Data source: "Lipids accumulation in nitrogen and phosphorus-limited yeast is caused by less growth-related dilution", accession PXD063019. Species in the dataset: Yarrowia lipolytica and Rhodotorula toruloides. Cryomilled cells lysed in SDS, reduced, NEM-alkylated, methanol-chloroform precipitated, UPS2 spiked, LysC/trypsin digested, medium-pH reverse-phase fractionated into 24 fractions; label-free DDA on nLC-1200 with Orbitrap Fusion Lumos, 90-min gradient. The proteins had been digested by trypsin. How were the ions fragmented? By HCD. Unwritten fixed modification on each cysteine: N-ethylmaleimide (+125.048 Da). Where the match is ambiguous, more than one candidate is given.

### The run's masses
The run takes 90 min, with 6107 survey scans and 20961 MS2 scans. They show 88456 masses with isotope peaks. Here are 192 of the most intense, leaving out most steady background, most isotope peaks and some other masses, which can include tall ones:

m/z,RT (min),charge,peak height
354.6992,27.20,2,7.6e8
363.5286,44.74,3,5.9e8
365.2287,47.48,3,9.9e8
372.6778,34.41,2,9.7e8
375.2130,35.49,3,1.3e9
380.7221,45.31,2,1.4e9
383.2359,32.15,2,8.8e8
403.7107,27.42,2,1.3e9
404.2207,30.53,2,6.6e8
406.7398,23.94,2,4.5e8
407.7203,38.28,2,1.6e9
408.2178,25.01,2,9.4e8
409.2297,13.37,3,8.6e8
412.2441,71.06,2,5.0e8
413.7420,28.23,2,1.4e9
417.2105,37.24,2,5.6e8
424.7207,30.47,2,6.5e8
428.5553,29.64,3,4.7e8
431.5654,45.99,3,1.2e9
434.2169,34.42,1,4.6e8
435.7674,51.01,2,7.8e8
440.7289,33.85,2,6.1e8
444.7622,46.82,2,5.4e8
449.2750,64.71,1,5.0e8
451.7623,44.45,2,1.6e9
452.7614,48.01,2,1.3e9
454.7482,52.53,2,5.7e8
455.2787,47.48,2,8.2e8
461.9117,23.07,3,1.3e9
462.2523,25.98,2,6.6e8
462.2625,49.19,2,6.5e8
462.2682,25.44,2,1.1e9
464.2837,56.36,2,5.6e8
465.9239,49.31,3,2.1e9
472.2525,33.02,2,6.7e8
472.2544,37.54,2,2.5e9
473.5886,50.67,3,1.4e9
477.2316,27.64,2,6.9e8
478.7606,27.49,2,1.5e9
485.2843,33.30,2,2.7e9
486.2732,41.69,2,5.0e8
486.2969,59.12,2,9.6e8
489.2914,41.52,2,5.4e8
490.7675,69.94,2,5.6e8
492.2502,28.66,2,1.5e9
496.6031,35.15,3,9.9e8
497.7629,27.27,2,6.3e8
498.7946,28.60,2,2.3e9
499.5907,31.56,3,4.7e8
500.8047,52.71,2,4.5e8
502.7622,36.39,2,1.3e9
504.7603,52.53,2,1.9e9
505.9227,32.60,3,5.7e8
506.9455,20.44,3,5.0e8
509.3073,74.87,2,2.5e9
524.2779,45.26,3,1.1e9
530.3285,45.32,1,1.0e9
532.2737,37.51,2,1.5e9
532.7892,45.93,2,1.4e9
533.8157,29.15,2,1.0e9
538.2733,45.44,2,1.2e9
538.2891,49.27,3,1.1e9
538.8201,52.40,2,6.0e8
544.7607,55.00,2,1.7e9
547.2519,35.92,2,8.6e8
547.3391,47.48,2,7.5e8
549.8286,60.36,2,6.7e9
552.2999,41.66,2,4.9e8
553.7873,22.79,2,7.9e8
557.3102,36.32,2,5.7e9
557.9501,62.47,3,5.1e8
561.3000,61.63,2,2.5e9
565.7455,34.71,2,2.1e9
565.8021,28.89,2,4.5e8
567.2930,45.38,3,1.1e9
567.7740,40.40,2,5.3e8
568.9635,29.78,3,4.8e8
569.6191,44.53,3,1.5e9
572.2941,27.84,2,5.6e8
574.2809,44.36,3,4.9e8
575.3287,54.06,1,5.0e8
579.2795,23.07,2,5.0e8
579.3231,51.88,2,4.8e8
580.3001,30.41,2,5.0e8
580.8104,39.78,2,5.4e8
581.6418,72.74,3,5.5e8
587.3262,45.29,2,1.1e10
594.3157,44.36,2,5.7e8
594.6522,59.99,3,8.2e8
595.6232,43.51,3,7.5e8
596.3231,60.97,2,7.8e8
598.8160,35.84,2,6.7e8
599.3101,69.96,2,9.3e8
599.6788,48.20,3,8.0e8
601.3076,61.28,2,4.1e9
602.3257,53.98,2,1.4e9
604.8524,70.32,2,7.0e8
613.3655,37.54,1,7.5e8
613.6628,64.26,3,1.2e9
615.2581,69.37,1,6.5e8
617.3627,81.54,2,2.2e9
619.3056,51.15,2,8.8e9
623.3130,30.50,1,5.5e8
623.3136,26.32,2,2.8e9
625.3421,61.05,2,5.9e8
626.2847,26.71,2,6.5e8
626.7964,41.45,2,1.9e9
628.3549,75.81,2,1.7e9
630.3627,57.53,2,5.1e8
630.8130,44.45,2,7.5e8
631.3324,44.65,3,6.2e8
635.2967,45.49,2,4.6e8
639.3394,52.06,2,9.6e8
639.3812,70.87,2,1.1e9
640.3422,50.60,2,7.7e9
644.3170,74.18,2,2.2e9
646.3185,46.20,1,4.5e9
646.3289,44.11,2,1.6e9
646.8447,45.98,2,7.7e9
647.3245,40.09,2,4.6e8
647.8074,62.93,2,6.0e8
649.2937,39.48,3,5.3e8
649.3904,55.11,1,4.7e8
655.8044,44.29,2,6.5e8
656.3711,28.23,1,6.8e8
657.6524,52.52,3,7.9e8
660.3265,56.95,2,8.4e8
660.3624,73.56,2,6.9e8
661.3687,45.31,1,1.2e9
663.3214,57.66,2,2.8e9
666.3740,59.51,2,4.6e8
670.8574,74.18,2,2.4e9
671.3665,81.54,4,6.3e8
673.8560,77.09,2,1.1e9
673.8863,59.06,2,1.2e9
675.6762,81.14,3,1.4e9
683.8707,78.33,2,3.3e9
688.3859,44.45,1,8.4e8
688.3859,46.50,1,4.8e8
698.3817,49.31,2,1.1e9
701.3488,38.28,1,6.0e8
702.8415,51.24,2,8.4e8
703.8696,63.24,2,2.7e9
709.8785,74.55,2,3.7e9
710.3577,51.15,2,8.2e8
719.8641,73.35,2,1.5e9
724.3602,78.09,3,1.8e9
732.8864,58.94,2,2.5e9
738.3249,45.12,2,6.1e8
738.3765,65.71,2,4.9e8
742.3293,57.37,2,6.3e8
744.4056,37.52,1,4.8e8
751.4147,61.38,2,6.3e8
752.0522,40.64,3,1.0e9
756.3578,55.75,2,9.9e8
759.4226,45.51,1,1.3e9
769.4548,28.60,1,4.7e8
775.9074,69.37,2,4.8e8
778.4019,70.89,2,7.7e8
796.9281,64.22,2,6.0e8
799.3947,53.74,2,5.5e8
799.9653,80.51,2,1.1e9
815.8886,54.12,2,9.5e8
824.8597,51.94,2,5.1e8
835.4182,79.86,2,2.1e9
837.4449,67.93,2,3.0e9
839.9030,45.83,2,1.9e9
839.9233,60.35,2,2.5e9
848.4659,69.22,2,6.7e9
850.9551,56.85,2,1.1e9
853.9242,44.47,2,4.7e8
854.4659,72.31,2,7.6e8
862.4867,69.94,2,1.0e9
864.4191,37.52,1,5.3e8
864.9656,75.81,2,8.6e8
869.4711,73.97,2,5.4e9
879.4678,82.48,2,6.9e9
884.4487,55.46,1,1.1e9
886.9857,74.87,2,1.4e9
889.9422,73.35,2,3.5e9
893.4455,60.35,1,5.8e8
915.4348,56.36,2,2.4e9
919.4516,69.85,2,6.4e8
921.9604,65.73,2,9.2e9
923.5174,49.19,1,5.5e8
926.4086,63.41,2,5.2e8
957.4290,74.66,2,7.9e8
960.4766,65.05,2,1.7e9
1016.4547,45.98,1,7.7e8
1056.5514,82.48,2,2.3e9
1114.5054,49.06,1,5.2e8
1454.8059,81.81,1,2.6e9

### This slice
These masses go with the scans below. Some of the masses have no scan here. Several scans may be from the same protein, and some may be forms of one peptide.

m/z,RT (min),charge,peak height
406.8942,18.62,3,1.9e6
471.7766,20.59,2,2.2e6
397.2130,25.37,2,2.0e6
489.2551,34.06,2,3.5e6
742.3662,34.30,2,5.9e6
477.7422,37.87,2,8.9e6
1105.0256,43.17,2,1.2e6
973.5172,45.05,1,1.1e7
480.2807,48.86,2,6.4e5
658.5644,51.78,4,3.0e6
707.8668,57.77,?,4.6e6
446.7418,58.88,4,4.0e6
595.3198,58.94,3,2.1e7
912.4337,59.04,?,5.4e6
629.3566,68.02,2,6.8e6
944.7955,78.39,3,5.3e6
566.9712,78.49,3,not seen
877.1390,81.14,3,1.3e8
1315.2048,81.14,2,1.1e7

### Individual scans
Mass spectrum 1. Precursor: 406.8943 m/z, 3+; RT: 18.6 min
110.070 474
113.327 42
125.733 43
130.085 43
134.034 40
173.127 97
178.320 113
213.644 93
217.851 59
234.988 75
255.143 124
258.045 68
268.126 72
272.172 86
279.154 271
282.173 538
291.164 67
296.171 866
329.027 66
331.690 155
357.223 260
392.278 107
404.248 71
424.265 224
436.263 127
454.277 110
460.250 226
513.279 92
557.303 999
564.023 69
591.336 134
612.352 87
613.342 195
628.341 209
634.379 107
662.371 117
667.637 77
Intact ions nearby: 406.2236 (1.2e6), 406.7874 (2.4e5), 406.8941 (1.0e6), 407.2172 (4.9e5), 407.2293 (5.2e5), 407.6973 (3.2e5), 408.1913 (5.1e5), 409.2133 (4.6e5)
Candidate: RLSPHAPSTPR (near certain, 99%)
Protein: Uncharacterized protein (AAT19DRAFT_10944, A0A2S9ZYG6)
Peak labels: 110.070 imm. H, 255.143 y2-NH3, 272.172 y2, 279.154 y5++, 296.171 b5++, 331.690 b6++, 357.223 b3, 436.263 b4-H2O, 454.277 b4, 460.250 y4, 557.303 y5, 591.336 b5, 628.341 y6, 634.379 a6, 662.371 b6

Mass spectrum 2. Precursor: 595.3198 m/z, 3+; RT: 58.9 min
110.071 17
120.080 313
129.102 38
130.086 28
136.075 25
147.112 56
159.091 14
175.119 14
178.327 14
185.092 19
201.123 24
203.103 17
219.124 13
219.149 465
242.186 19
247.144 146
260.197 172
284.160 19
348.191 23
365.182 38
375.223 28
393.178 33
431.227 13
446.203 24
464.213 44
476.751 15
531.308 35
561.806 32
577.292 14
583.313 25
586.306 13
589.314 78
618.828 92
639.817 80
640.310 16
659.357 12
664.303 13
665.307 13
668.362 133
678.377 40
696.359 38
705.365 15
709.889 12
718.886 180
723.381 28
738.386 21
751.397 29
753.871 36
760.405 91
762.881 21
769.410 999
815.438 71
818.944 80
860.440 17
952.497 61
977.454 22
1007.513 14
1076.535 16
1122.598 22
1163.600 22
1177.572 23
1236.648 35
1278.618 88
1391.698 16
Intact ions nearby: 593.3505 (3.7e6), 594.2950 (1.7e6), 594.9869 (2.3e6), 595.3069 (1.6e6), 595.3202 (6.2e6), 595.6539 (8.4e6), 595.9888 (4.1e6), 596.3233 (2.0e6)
Candidate: FVTTVNGLHHFGVDLK (near certain, 99%)
Protein: Translation machinery-associated protein 22 (AAT19DRAFT_15977, A0A2T0A5C5)
Peak labels: 110.071 imm. H, 120.080 imm. F, 129.102 y1-H2O, 130.086 y1-NH3, 147.112 y1, 185.092 int(TT-H2O), 201.123 int(VT), 203.103 int(TT), 219.149 a2, 242.186 y2-H2O, 247.144 b2, 260.197 y2, 348.191 b3, 375.223 y3, 431.227 b4-H2O, 476.751 y8++, 531.308 y5, 561.806 y10++, 589.314 parent-H2O+++, 618.828 y11++, 659.357 y12-H2O++, 668.362 y12++, 678.377 y6, 696.359 b13-H2O++, 705.365 b13++, 718.886 y13++, 753.871 b14-H2O++, 760.405 y14-H2O++, 762.881 b14++, 769.410 y14++, 815.438 y7, 818.944 y15++, 952.497 y8, 1122.598 y10, 1236.648 y11

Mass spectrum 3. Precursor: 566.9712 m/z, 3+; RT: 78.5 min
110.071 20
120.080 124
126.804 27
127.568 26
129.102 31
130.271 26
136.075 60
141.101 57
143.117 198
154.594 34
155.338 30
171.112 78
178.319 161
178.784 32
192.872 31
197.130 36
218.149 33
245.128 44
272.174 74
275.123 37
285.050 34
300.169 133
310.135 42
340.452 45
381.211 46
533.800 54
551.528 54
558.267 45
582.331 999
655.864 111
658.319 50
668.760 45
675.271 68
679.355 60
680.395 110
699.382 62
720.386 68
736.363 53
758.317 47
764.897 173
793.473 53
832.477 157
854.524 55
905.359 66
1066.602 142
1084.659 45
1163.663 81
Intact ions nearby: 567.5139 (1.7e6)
Candidate: AVMSFPPDFPLRPPK (very likely, 90%)
Protein: E2 ubiquitin-conjugating enzyme (FGENESH: predicted gene_13.37, A0A0K3CT15)
Peak labels: 120.080 imm. F, 129.102 y1-H2O, 143.117 a2, 171.112 b2, 245.128 int(FP), 533.800 y9++, 582.331 y10++, 655.864 y11++, 699.382 y12++, 764.897 y13++, 854.524 y7, 1066.602 y9, 1163.663 y10

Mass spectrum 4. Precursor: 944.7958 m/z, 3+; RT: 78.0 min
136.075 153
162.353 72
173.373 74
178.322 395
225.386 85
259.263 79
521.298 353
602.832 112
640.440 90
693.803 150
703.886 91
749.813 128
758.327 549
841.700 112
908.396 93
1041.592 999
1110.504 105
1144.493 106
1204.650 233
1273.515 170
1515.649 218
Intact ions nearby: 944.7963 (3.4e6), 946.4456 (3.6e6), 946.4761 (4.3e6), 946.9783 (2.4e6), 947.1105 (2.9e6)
Candidate: NEDEELEREELEIYPTDNLIVAAK (very likely, 90%)
Protein: BY PROTMAP: gi|342320437|gb|EGU12377.1| Transducin family protein/WD-40 repeat family protein [Rhodotorula glutinis ATCC 204091] (FGENESH: predicted gene_7.357, A0A0K3CLM5)
Peak labels: 136.075 imm. Y, 521.298 y10++, 602.832 y11++, 693.803 b11++, 749.813 b12-NH3++, 758.327 b12++, 1041.592 y10, 1204.650 y11, 1273.515 b10, 1515.649 b12

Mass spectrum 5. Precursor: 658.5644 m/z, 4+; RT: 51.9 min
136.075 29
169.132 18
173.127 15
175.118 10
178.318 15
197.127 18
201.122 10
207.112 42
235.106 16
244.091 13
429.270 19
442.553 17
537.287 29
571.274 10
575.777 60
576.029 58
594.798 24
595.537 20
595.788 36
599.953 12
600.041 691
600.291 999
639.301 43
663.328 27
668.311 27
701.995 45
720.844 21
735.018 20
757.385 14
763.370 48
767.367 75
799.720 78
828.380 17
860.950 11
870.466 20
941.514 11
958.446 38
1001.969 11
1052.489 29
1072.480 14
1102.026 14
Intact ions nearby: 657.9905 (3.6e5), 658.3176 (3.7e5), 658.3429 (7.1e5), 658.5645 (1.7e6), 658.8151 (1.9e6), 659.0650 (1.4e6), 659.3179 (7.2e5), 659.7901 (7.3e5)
Candidate: AYPPVTSPYSQDHDAGMAAPRPFR (near certain, 99%)
Protein: FGENESH: predicted gene_2.299 protein (FGENESH: predicted gene_2.299, A0A0K3C6J7)
Peak labels: 136.075 imm. Y, 175.118 y1, 207.112 a2, 235.106 b2, 244.091 int(DAG), 442.553 y12+++, 537.287 y10++, 575.777 y21++++, 576.029 y21++++ iso1, 594.798 y11++, 600.041 y22++++, 600.291 y22++++ iso1, 639.301 y17+++, 663.328 y12++, 668.311 y18+++, 701.995 y19+++, 720.844 y13++, 735.018 y20+++, 767.367 y21+++, 799.720 y22+++, 828.380 y15++, 958.446 y17++, 1001.969 y18++, 1052.489 y19++, 1102.026 y20++

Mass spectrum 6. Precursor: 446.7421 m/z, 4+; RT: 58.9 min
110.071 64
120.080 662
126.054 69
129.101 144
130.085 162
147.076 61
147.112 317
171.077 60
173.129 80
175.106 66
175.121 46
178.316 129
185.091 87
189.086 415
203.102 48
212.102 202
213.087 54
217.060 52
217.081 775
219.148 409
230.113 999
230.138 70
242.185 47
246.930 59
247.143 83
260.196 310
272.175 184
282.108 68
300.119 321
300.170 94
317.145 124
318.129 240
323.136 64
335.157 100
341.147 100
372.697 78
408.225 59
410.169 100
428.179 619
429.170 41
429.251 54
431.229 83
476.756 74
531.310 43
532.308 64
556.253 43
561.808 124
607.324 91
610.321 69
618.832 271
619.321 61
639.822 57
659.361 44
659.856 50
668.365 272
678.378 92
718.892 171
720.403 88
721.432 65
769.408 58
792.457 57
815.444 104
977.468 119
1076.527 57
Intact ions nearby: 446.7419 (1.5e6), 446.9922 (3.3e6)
The same neutral mass as scan 2, at another charge and at about the same time. Recurring here: scan 2's y6, y7, y8++, y10++, y11++, y12++, y13++ and y14++.
Candidate: FVTTVNGLHHFGVDLK (near certain, 99%)
Protein: Translation machinery-associated protein 22 (AAT19DRAFT_15977, A0A2T0A5C5)
Peak labels: 110.071 imm. H, 120.080 imm. F, 129.101 y1-H2O, 130.085 y1-NH3, 147.112 y1, 219.148 a2, 242.185 y2-H2O, 247.143 b2, 260.196 y2, 408.225 y7++, 431.229 b4-H2O, 476.756 y8++, 531.310 y5, 561.808 y10++, 610.321 y11-NH3++, 618.832 y11++, 659.361 y12-H2O++, 659.856 y12-NH3++, 668.365 y12++, 678.378 y6, 718.892 y13++, 769.408 y14++, 815.444 y7

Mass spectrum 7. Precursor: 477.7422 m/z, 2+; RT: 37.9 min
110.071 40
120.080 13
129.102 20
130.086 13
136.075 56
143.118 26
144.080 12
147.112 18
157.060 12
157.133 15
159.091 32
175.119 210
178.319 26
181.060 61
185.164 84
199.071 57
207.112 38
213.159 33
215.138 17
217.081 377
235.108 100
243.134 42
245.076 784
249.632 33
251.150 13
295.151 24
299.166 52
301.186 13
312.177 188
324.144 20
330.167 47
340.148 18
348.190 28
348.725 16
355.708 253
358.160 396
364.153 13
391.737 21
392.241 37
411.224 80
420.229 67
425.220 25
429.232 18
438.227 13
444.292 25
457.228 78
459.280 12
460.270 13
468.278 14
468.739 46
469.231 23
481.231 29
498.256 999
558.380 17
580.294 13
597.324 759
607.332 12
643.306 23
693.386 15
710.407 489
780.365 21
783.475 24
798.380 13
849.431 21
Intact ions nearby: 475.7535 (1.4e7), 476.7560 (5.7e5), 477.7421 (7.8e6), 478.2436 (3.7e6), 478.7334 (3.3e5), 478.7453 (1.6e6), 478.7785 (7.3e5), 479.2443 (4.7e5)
Candidate: DELVWHR (near certain, 99%)
Protein: BY PROTMAP: gi|647395595|emb|CDR37142.1| RHTO0S02e11188g1_1 [Rhodosporidium toruloides] (FGENESH: predicted gene_1.99, A0A0K3C5X3)
Peak labels: 110.071 imm. H, 159.091 imm. W, 175.119 y1, 185.164 int(LV-CO), 213.159 int(LV), 215.138 int(EL-CO), 217.081 a2, 243.134 int(EL), 245.076 b2, 295.151 y2-NH3, 299.166 y4++, 312.177 y2, 324.144 int(WH), 330.167 a3, 340.148 b3-H2O, 355.708 y5++, 358.160 b3, 411.224 y6-H2O++, 420.229 y6++, 429.232 a4, 457.228 b4, 468.739 parent-H2O++, 469.231 parent-NH3++, 481.231 y3-NH3, 498.256 y3, 580.294 y4-NH3, 597.324 y4, 643.306 b5, 693.386 y5-NH3, 710.407 y5, 780.365 b6

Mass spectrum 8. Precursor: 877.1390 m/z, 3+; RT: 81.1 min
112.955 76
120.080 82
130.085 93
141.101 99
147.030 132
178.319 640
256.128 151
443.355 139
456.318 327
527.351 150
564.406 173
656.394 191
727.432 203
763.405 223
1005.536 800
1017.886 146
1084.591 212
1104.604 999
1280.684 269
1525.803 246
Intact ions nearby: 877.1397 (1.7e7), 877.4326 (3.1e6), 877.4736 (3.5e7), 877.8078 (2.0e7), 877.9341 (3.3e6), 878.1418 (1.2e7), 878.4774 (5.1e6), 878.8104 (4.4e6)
Candidate: RVLSAYSIDVPASSVEDLAEAPIVK (very likely, 90%)
Protein: RHTO0S13e03092g1_1 (RHTO0S_13e03092g, A0A061BIU3)
Peak labels: 120.080 b2-NH3++, 130.085 y1-NH3, 256.128 int(PAS), 456.318 y4, 527.351 y5, 656.394 y6, 727.432 y7, 763.405 y15++, 1005.536 b9, 1084.591 y10, 1104.604 b10, 1525.803 y15

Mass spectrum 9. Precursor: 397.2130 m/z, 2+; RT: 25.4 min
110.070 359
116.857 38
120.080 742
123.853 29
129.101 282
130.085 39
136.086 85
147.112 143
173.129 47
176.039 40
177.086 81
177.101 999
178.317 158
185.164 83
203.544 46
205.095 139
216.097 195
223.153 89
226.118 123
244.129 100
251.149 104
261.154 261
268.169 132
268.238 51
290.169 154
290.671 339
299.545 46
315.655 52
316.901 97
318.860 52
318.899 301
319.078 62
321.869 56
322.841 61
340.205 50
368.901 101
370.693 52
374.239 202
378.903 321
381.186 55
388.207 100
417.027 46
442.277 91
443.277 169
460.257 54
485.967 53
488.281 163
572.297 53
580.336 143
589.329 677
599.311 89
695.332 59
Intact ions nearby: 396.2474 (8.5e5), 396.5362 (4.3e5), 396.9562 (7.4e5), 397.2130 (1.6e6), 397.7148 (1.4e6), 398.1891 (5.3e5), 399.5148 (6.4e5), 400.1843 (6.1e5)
Candidate: GFTNINK (very likely, 90%)
Protein: RHTO0S03e08526g1_1 (RHTO0S_03e08526g, A0A061ALC0)
Peak labels: 120.080 imm. F, 129.101 y1-H2O, 130.085 y1-NH3, 147.112 y1, 177.101 a2, 205.095 b2, 216.097 int(TN), 244.129 y2-NH3, 261.154 y2, 374.239 y3, 388.207 parent-H2O++, 488.281 y4, 572.297 y5-NH3, 589.329 y5

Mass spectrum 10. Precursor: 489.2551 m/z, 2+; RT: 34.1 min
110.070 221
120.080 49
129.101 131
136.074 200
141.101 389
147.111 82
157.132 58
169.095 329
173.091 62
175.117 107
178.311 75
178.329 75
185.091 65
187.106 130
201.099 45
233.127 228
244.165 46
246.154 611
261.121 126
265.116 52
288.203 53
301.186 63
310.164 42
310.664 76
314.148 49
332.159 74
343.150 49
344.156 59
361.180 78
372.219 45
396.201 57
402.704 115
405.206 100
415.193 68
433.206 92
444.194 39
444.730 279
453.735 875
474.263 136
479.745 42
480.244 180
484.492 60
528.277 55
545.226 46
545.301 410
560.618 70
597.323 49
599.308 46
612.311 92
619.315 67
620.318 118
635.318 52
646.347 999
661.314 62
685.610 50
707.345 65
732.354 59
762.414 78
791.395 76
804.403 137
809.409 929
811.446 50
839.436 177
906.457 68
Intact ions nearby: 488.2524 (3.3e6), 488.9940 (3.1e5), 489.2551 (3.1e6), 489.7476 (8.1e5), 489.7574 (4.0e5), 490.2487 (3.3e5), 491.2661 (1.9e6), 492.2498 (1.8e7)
Candidate: APYTALDAR (near certain, 99%)
Protein: RHTO0S03e08526g1_1 (RHTO0S_03e08526g, A0A061ALC0)
Peak labels: 136.074 imm. Y, 141.101 a2, 169.095 b2, 173.091 int(TA), 175.117 y1, 233.127 int(PY-CO), 246.154 y2, 261.121 int(PY), 265.116 int(YT), 314.148 b3-H2O, 332.159 b3, 344.156 y3-NH3, 361.180 y3, 396.201 y7-H2O++, 405.206 y7++, 415.193 b4-H2O, 433.206 b4, 444.730 y8-H2O++, 453.735 y8++, 474.263 y4, 480.244 parent-H2O++, 528.277 y5-NH3, 545.301 y5, 599.308 b6-H2O, 646.347 y6, 661.314 int(PYTALD), 732.354 b7, 791.395 y7-H2O, 809.409 y7, 906.457 y8

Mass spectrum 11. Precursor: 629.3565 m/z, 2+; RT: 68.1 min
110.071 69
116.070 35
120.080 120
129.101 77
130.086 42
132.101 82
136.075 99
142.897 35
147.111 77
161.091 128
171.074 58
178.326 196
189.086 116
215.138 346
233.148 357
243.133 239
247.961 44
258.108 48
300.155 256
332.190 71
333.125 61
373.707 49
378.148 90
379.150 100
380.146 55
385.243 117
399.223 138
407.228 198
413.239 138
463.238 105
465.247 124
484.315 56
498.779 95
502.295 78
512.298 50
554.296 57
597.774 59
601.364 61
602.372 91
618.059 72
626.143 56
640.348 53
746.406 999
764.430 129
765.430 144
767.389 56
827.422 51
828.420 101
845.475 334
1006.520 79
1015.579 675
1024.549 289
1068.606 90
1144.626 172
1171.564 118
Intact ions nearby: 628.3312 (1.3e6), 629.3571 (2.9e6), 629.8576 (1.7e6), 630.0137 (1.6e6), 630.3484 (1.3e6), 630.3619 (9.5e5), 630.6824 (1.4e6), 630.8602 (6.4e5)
Candidate: IEGLVPLEPYK (near certain, 99%)
Protein: BY PROTMAP: gi|342320239|gb|EGU12181.1| putative Leucine repeat containing protein [Rhodotorula glutinis ATCC 204091] (FGENESH: predicted gene_11.230, A0A0K3CLQ7)
Peak labels: 129.101 y1-H2O, 130.086 y1-NH3, 136.075 imm. Y, 147.111 y1, 215.138 a2, 243.133 b2, 300.155 b3, 373.707 y6++, 385.243 a4, 399.223 int(EGLV), 407.228 y3, 413.239 b4, 746.406 y6, 845.475 y7, 1015.579 y9, 1144.626 y10

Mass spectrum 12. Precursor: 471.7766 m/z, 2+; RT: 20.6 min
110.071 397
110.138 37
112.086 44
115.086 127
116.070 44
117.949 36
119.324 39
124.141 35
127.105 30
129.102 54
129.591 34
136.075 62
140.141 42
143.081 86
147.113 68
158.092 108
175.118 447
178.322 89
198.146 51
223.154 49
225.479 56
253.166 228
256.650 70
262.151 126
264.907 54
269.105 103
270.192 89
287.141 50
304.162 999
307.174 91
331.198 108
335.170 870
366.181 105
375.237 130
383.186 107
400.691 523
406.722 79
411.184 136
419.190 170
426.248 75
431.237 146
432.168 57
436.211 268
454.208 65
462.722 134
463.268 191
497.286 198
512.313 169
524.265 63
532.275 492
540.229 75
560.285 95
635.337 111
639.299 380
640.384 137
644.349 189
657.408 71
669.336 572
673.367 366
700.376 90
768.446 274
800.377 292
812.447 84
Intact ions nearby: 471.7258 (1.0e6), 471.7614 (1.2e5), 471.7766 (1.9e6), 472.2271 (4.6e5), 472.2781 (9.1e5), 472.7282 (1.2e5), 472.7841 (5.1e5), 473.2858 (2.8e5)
Candidate: LRIEGAQR (likely, 75%)
Protein: BY PROTMAP: gi|647395595|emb|CDR37142.1| RHTO0S02e11188g1_1 [Rhodosporidium toruloides] (FGENESH: predicted gene_1.99, A0A0K3C5X3), if the peptide is right
Peak labels: 112.086 imm. R-NH3, 158.092 y1-NH3, 175.118 y1, 253.166 b2-NH3, 270.192 b2, 406.722 y7-NH3++, 431.237 y4, 463.268 parent-NH3++, 512.313 b4, 560.285 y5, 640.384 b6, 673.367 y6, 768.446 b7, 812.447 y7-NH3
Probable second peptide in the scan: AAMHLDER, charge 2, m/z 471.73; its peaks: 143.081 b2, 304.162 y2, 411.184 b4, 419.190 y3, 524.265 b5, 532.275 y4, 639.299 b6, 669.336 y5, 800.377 y6

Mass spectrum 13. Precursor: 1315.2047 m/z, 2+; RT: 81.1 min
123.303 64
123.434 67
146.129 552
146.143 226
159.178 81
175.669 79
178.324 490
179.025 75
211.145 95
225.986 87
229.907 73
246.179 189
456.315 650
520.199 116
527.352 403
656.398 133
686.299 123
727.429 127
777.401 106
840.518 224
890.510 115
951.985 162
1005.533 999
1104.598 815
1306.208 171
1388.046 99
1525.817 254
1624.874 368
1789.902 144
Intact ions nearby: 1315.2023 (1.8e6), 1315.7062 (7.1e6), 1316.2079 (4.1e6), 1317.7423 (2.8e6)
The same neutral mass as scan 8, in a different charge state and at about the same time. Recurring here: scan 8's b9, b10, y4, y5, y6, y7 and y15.
Candidate: RVLSAYSIDVPASSVEDLAEAPIVK (very likely, 90%)
Protein: RHTO0S13e03092g1_1 (RHTO0S_13e03092g, A0A061BIU3)
Peak labels: 211.145 int(PI), 246.179 y2, 456.315 y4, 527.352 y5, 656.398 y6, 727.429 y7, 840.518 y8, 890.510 b8, 951.985 b18++, 1005.533 b9, 1104.598 b10, 1306.208 parent-H2O++, 1525.817 y15, 1624.874 y16, 1789.902 b17

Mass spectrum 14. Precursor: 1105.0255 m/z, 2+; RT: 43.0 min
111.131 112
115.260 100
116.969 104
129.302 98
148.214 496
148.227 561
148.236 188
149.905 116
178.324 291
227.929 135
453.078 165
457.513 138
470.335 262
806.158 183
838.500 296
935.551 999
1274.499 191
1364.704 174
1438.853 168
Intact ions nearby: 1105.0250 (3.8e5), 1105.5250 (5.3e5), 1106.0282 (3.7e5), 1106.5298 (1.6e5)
Candidate: DGANGAGGSGTGGSNNPPPSSPLLK (toss-up, 60%)
Protein: a variant or close relative of Glycoside hydrolase, family 5 (Rt10032_c08g3677, A0A511KH10), if the peptide is right
Peak labels: 470.335 y4, 838.500 y8, 935.551 y9, 1274.499 b16, 1364.704 y14

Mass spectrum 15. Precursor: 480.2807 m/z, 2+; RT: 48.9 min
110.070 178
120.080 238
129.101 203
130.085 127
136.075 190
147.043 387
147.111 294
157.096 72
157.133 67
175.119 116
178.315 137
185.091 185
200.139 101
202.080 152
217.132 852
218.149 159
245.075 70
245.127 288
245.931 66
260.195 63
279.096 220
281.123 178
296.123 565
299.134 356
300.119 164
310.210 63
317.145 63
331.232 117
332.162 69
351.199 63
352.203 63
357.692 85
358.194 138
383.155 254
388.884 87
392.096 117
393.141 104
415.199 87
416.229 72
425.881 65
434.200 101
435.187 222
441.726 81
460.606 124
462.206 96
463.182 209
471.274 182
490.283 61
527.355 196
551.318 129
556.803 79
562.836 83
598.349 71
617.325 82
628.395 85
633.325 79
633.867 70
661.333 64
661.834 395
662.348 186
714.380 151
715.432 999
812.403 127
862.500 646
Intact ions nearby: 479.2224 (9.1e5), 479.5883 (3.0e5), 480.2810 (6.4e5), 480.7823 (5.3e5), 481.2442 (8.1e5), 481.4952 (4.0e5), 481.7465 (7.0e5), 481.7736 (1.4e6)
Candidate: PFSTPVLAK (near certain, 99%)
Protein: Mitogen-activated protein kinase (AAT19DRAFT_10580, A0A061BG05)
Peak labels: 120.080 imm. F, 129.101 y1-H2O, 130.085 y1-NH3, 147.111 y1, 200.139 y2-H2O, 217.132 a2, 218.149 y2, 245.127 b2, 310.210 int(PVL), 331.232 y3, 332.162 b3, 415.199 b4-H2O, 471.274 parent-H2O++, 527.355 y5, 628.395 y6, 715.432 y7, 862.500 y8

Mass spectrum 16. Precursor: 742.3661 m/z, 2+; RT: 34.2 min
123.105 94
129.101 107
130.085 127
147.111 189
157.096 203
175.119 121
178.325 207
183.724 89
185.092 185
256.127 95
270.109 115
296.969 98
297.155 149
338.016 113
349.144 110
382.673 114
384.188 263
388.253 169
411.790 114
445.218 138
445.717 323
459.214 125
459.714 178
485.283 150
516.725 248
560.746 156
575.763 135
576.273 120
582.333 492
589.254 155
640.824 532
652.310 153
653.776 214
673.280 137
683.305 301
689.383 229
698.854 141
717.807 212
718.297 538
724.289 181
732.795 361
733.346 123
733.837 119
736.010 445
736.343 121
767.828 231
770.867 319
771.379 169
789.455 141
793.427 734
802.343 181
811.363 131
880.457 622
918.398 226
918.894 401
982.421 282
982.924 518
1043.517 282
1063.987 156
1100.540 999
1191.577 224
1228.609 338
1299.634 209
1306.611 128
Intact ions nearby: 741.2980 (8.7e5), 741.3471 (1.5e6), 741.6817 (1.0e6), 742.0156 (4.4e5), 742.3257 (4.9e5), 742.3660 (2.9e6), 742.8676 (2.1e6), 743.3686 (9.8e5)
Candidate: SPAQGYSPNPPNVR (near certain, 99%)
Protein: FGENESH: predicted gene_2.299 protein (FGENESH: predicted gene_2.299, A0A0K3C6J7)
Peak labels: 157.096 a2, 175.119 y1, 185.092 b2, 256.127 b3, 297.155 int(PAQ), 384.188 b4, 485.283 y4, 582.333 y5, 698.854 y13++, 793.427 y7, 880.457 y8, 982.421 b10-NH3, 1043.517 y9, 1100.540 y10, 1228.609 y11, 1299.634 y12

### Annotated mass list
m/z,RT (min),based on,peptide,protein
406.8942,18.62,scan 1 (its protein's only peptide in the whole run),RLSPHAPSTPR,Uncharacterized protein (A0A2S9ZYG6) (rests on one peptide)
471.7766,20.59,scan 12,LRIEGAQR (uncertain),"BY PROTMAP: gi|647395595|emb|CDR37142.1| RHTO0S02e11188g1_1 [Rhodosporidium toruloides] (A0A0K3C5X3), if the peptide is right"
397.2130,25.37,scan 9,GFTNINK,RHTO0S03e08526g1_1 (A0A061ALC0)
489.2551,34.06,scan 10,APYTALDAR,RHTO0S03e08526g1_1 (A0A061ALC0)
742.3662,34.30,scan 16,SPAQGYSPNPPNVR,FGENESH: predicted gene_2.299 protein (A0A0K3C6J7)
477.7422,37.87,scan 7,DELVWHR,BY PROTMAP: gi|647395595|emb|CDR37142.1| RHTO0S02e11188g1_1 [Rhodosporidium toruloides] (A0A0K3C5X3)
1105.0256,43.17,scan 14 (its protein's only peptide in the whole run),DGANGAGGSGTGGSNNPPPSSPLLK (uncertain),"a variant or close relative of Glycoside hydrolase, family 5 (A0A511KH10), if the peptide is right (rests on one peptide)"
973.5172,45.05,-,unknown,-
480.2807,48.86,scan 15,PFSTPVLAK,Mitogen-activated protein kinase (A0A061BG05)
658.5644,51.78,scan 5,AYPPVTSPYSQDHDAGMAAPRPFR,FGENESH: predicted gene_2.299 protein (A0A0K3C6J7)
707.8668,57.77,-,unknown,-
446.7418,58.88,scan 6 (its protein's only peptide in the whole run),FVTTVNGLHHFGVDLK,Translation machinery-associated protein 22 (A0A2T0A5C5) (rests on one peptide)
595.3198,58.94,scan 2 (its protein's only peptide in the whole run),FVTTVNGLHHFGVDLK,Translation machinery-associated protein 22 (A0A2T0A5C5) (rests on one peptide)
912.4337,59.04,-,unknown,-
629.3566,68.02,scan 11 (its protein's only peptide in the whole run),IEGLVPLEPYK,BY PROTMAP: gi|342320239|gb|EGU12181.1| putative Leucine repeat containing protein [Rhodotorula glutinis ATCC 204091] (A0A0K3CLQ7) (rests on one peptide)
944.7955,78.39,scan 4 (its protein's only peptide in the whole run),NEDEELEREELEIYPTDNLIVAAK,BY PROTMAP: gi|342320437|gb|EGU12377.1| Transducin family protein/WD-40 repeat family protein [Rhodotorula glutinis ATCC 204091] (A0A0K3CLM5) (rests on one peptide)
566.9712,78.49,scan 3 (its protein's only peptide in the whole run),AVMSFPPDFPLRPPK,E2 ubiquitin-conjugating enzyme (A0A0K3CT15) (rests on one peptide)
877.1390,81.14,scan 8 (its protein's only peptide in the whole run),RVLSAYSIDVPASSVEDLAEAPIVK,RHTO0S13e03092g1_1 (A0A061BIU3) (rests on one peptide)
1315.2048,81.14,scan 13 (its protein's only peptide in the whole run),RVLSAYSIDVPASSVEDLAEAPIVK,RHTO0S13e03092g1_1 (A0A061BIU3) (rests on one peptide)

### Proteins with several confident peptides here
- Scans 5 and 16: 2 peptides of FGENESH: predicted gene_2.299 protein (FGENESH: predicted gene_2.299, A0A0K3C6J7). These scans cover residues 14-37 and 93-106 of its 633 residues.
- Scans 9 and 10: 2 peptides of RHTO0S03e08526g1_1 (RHTO0S_03e08526g, A0A061ALC0). These scans cover residues 41-49 and 131-137 of its 310 residues.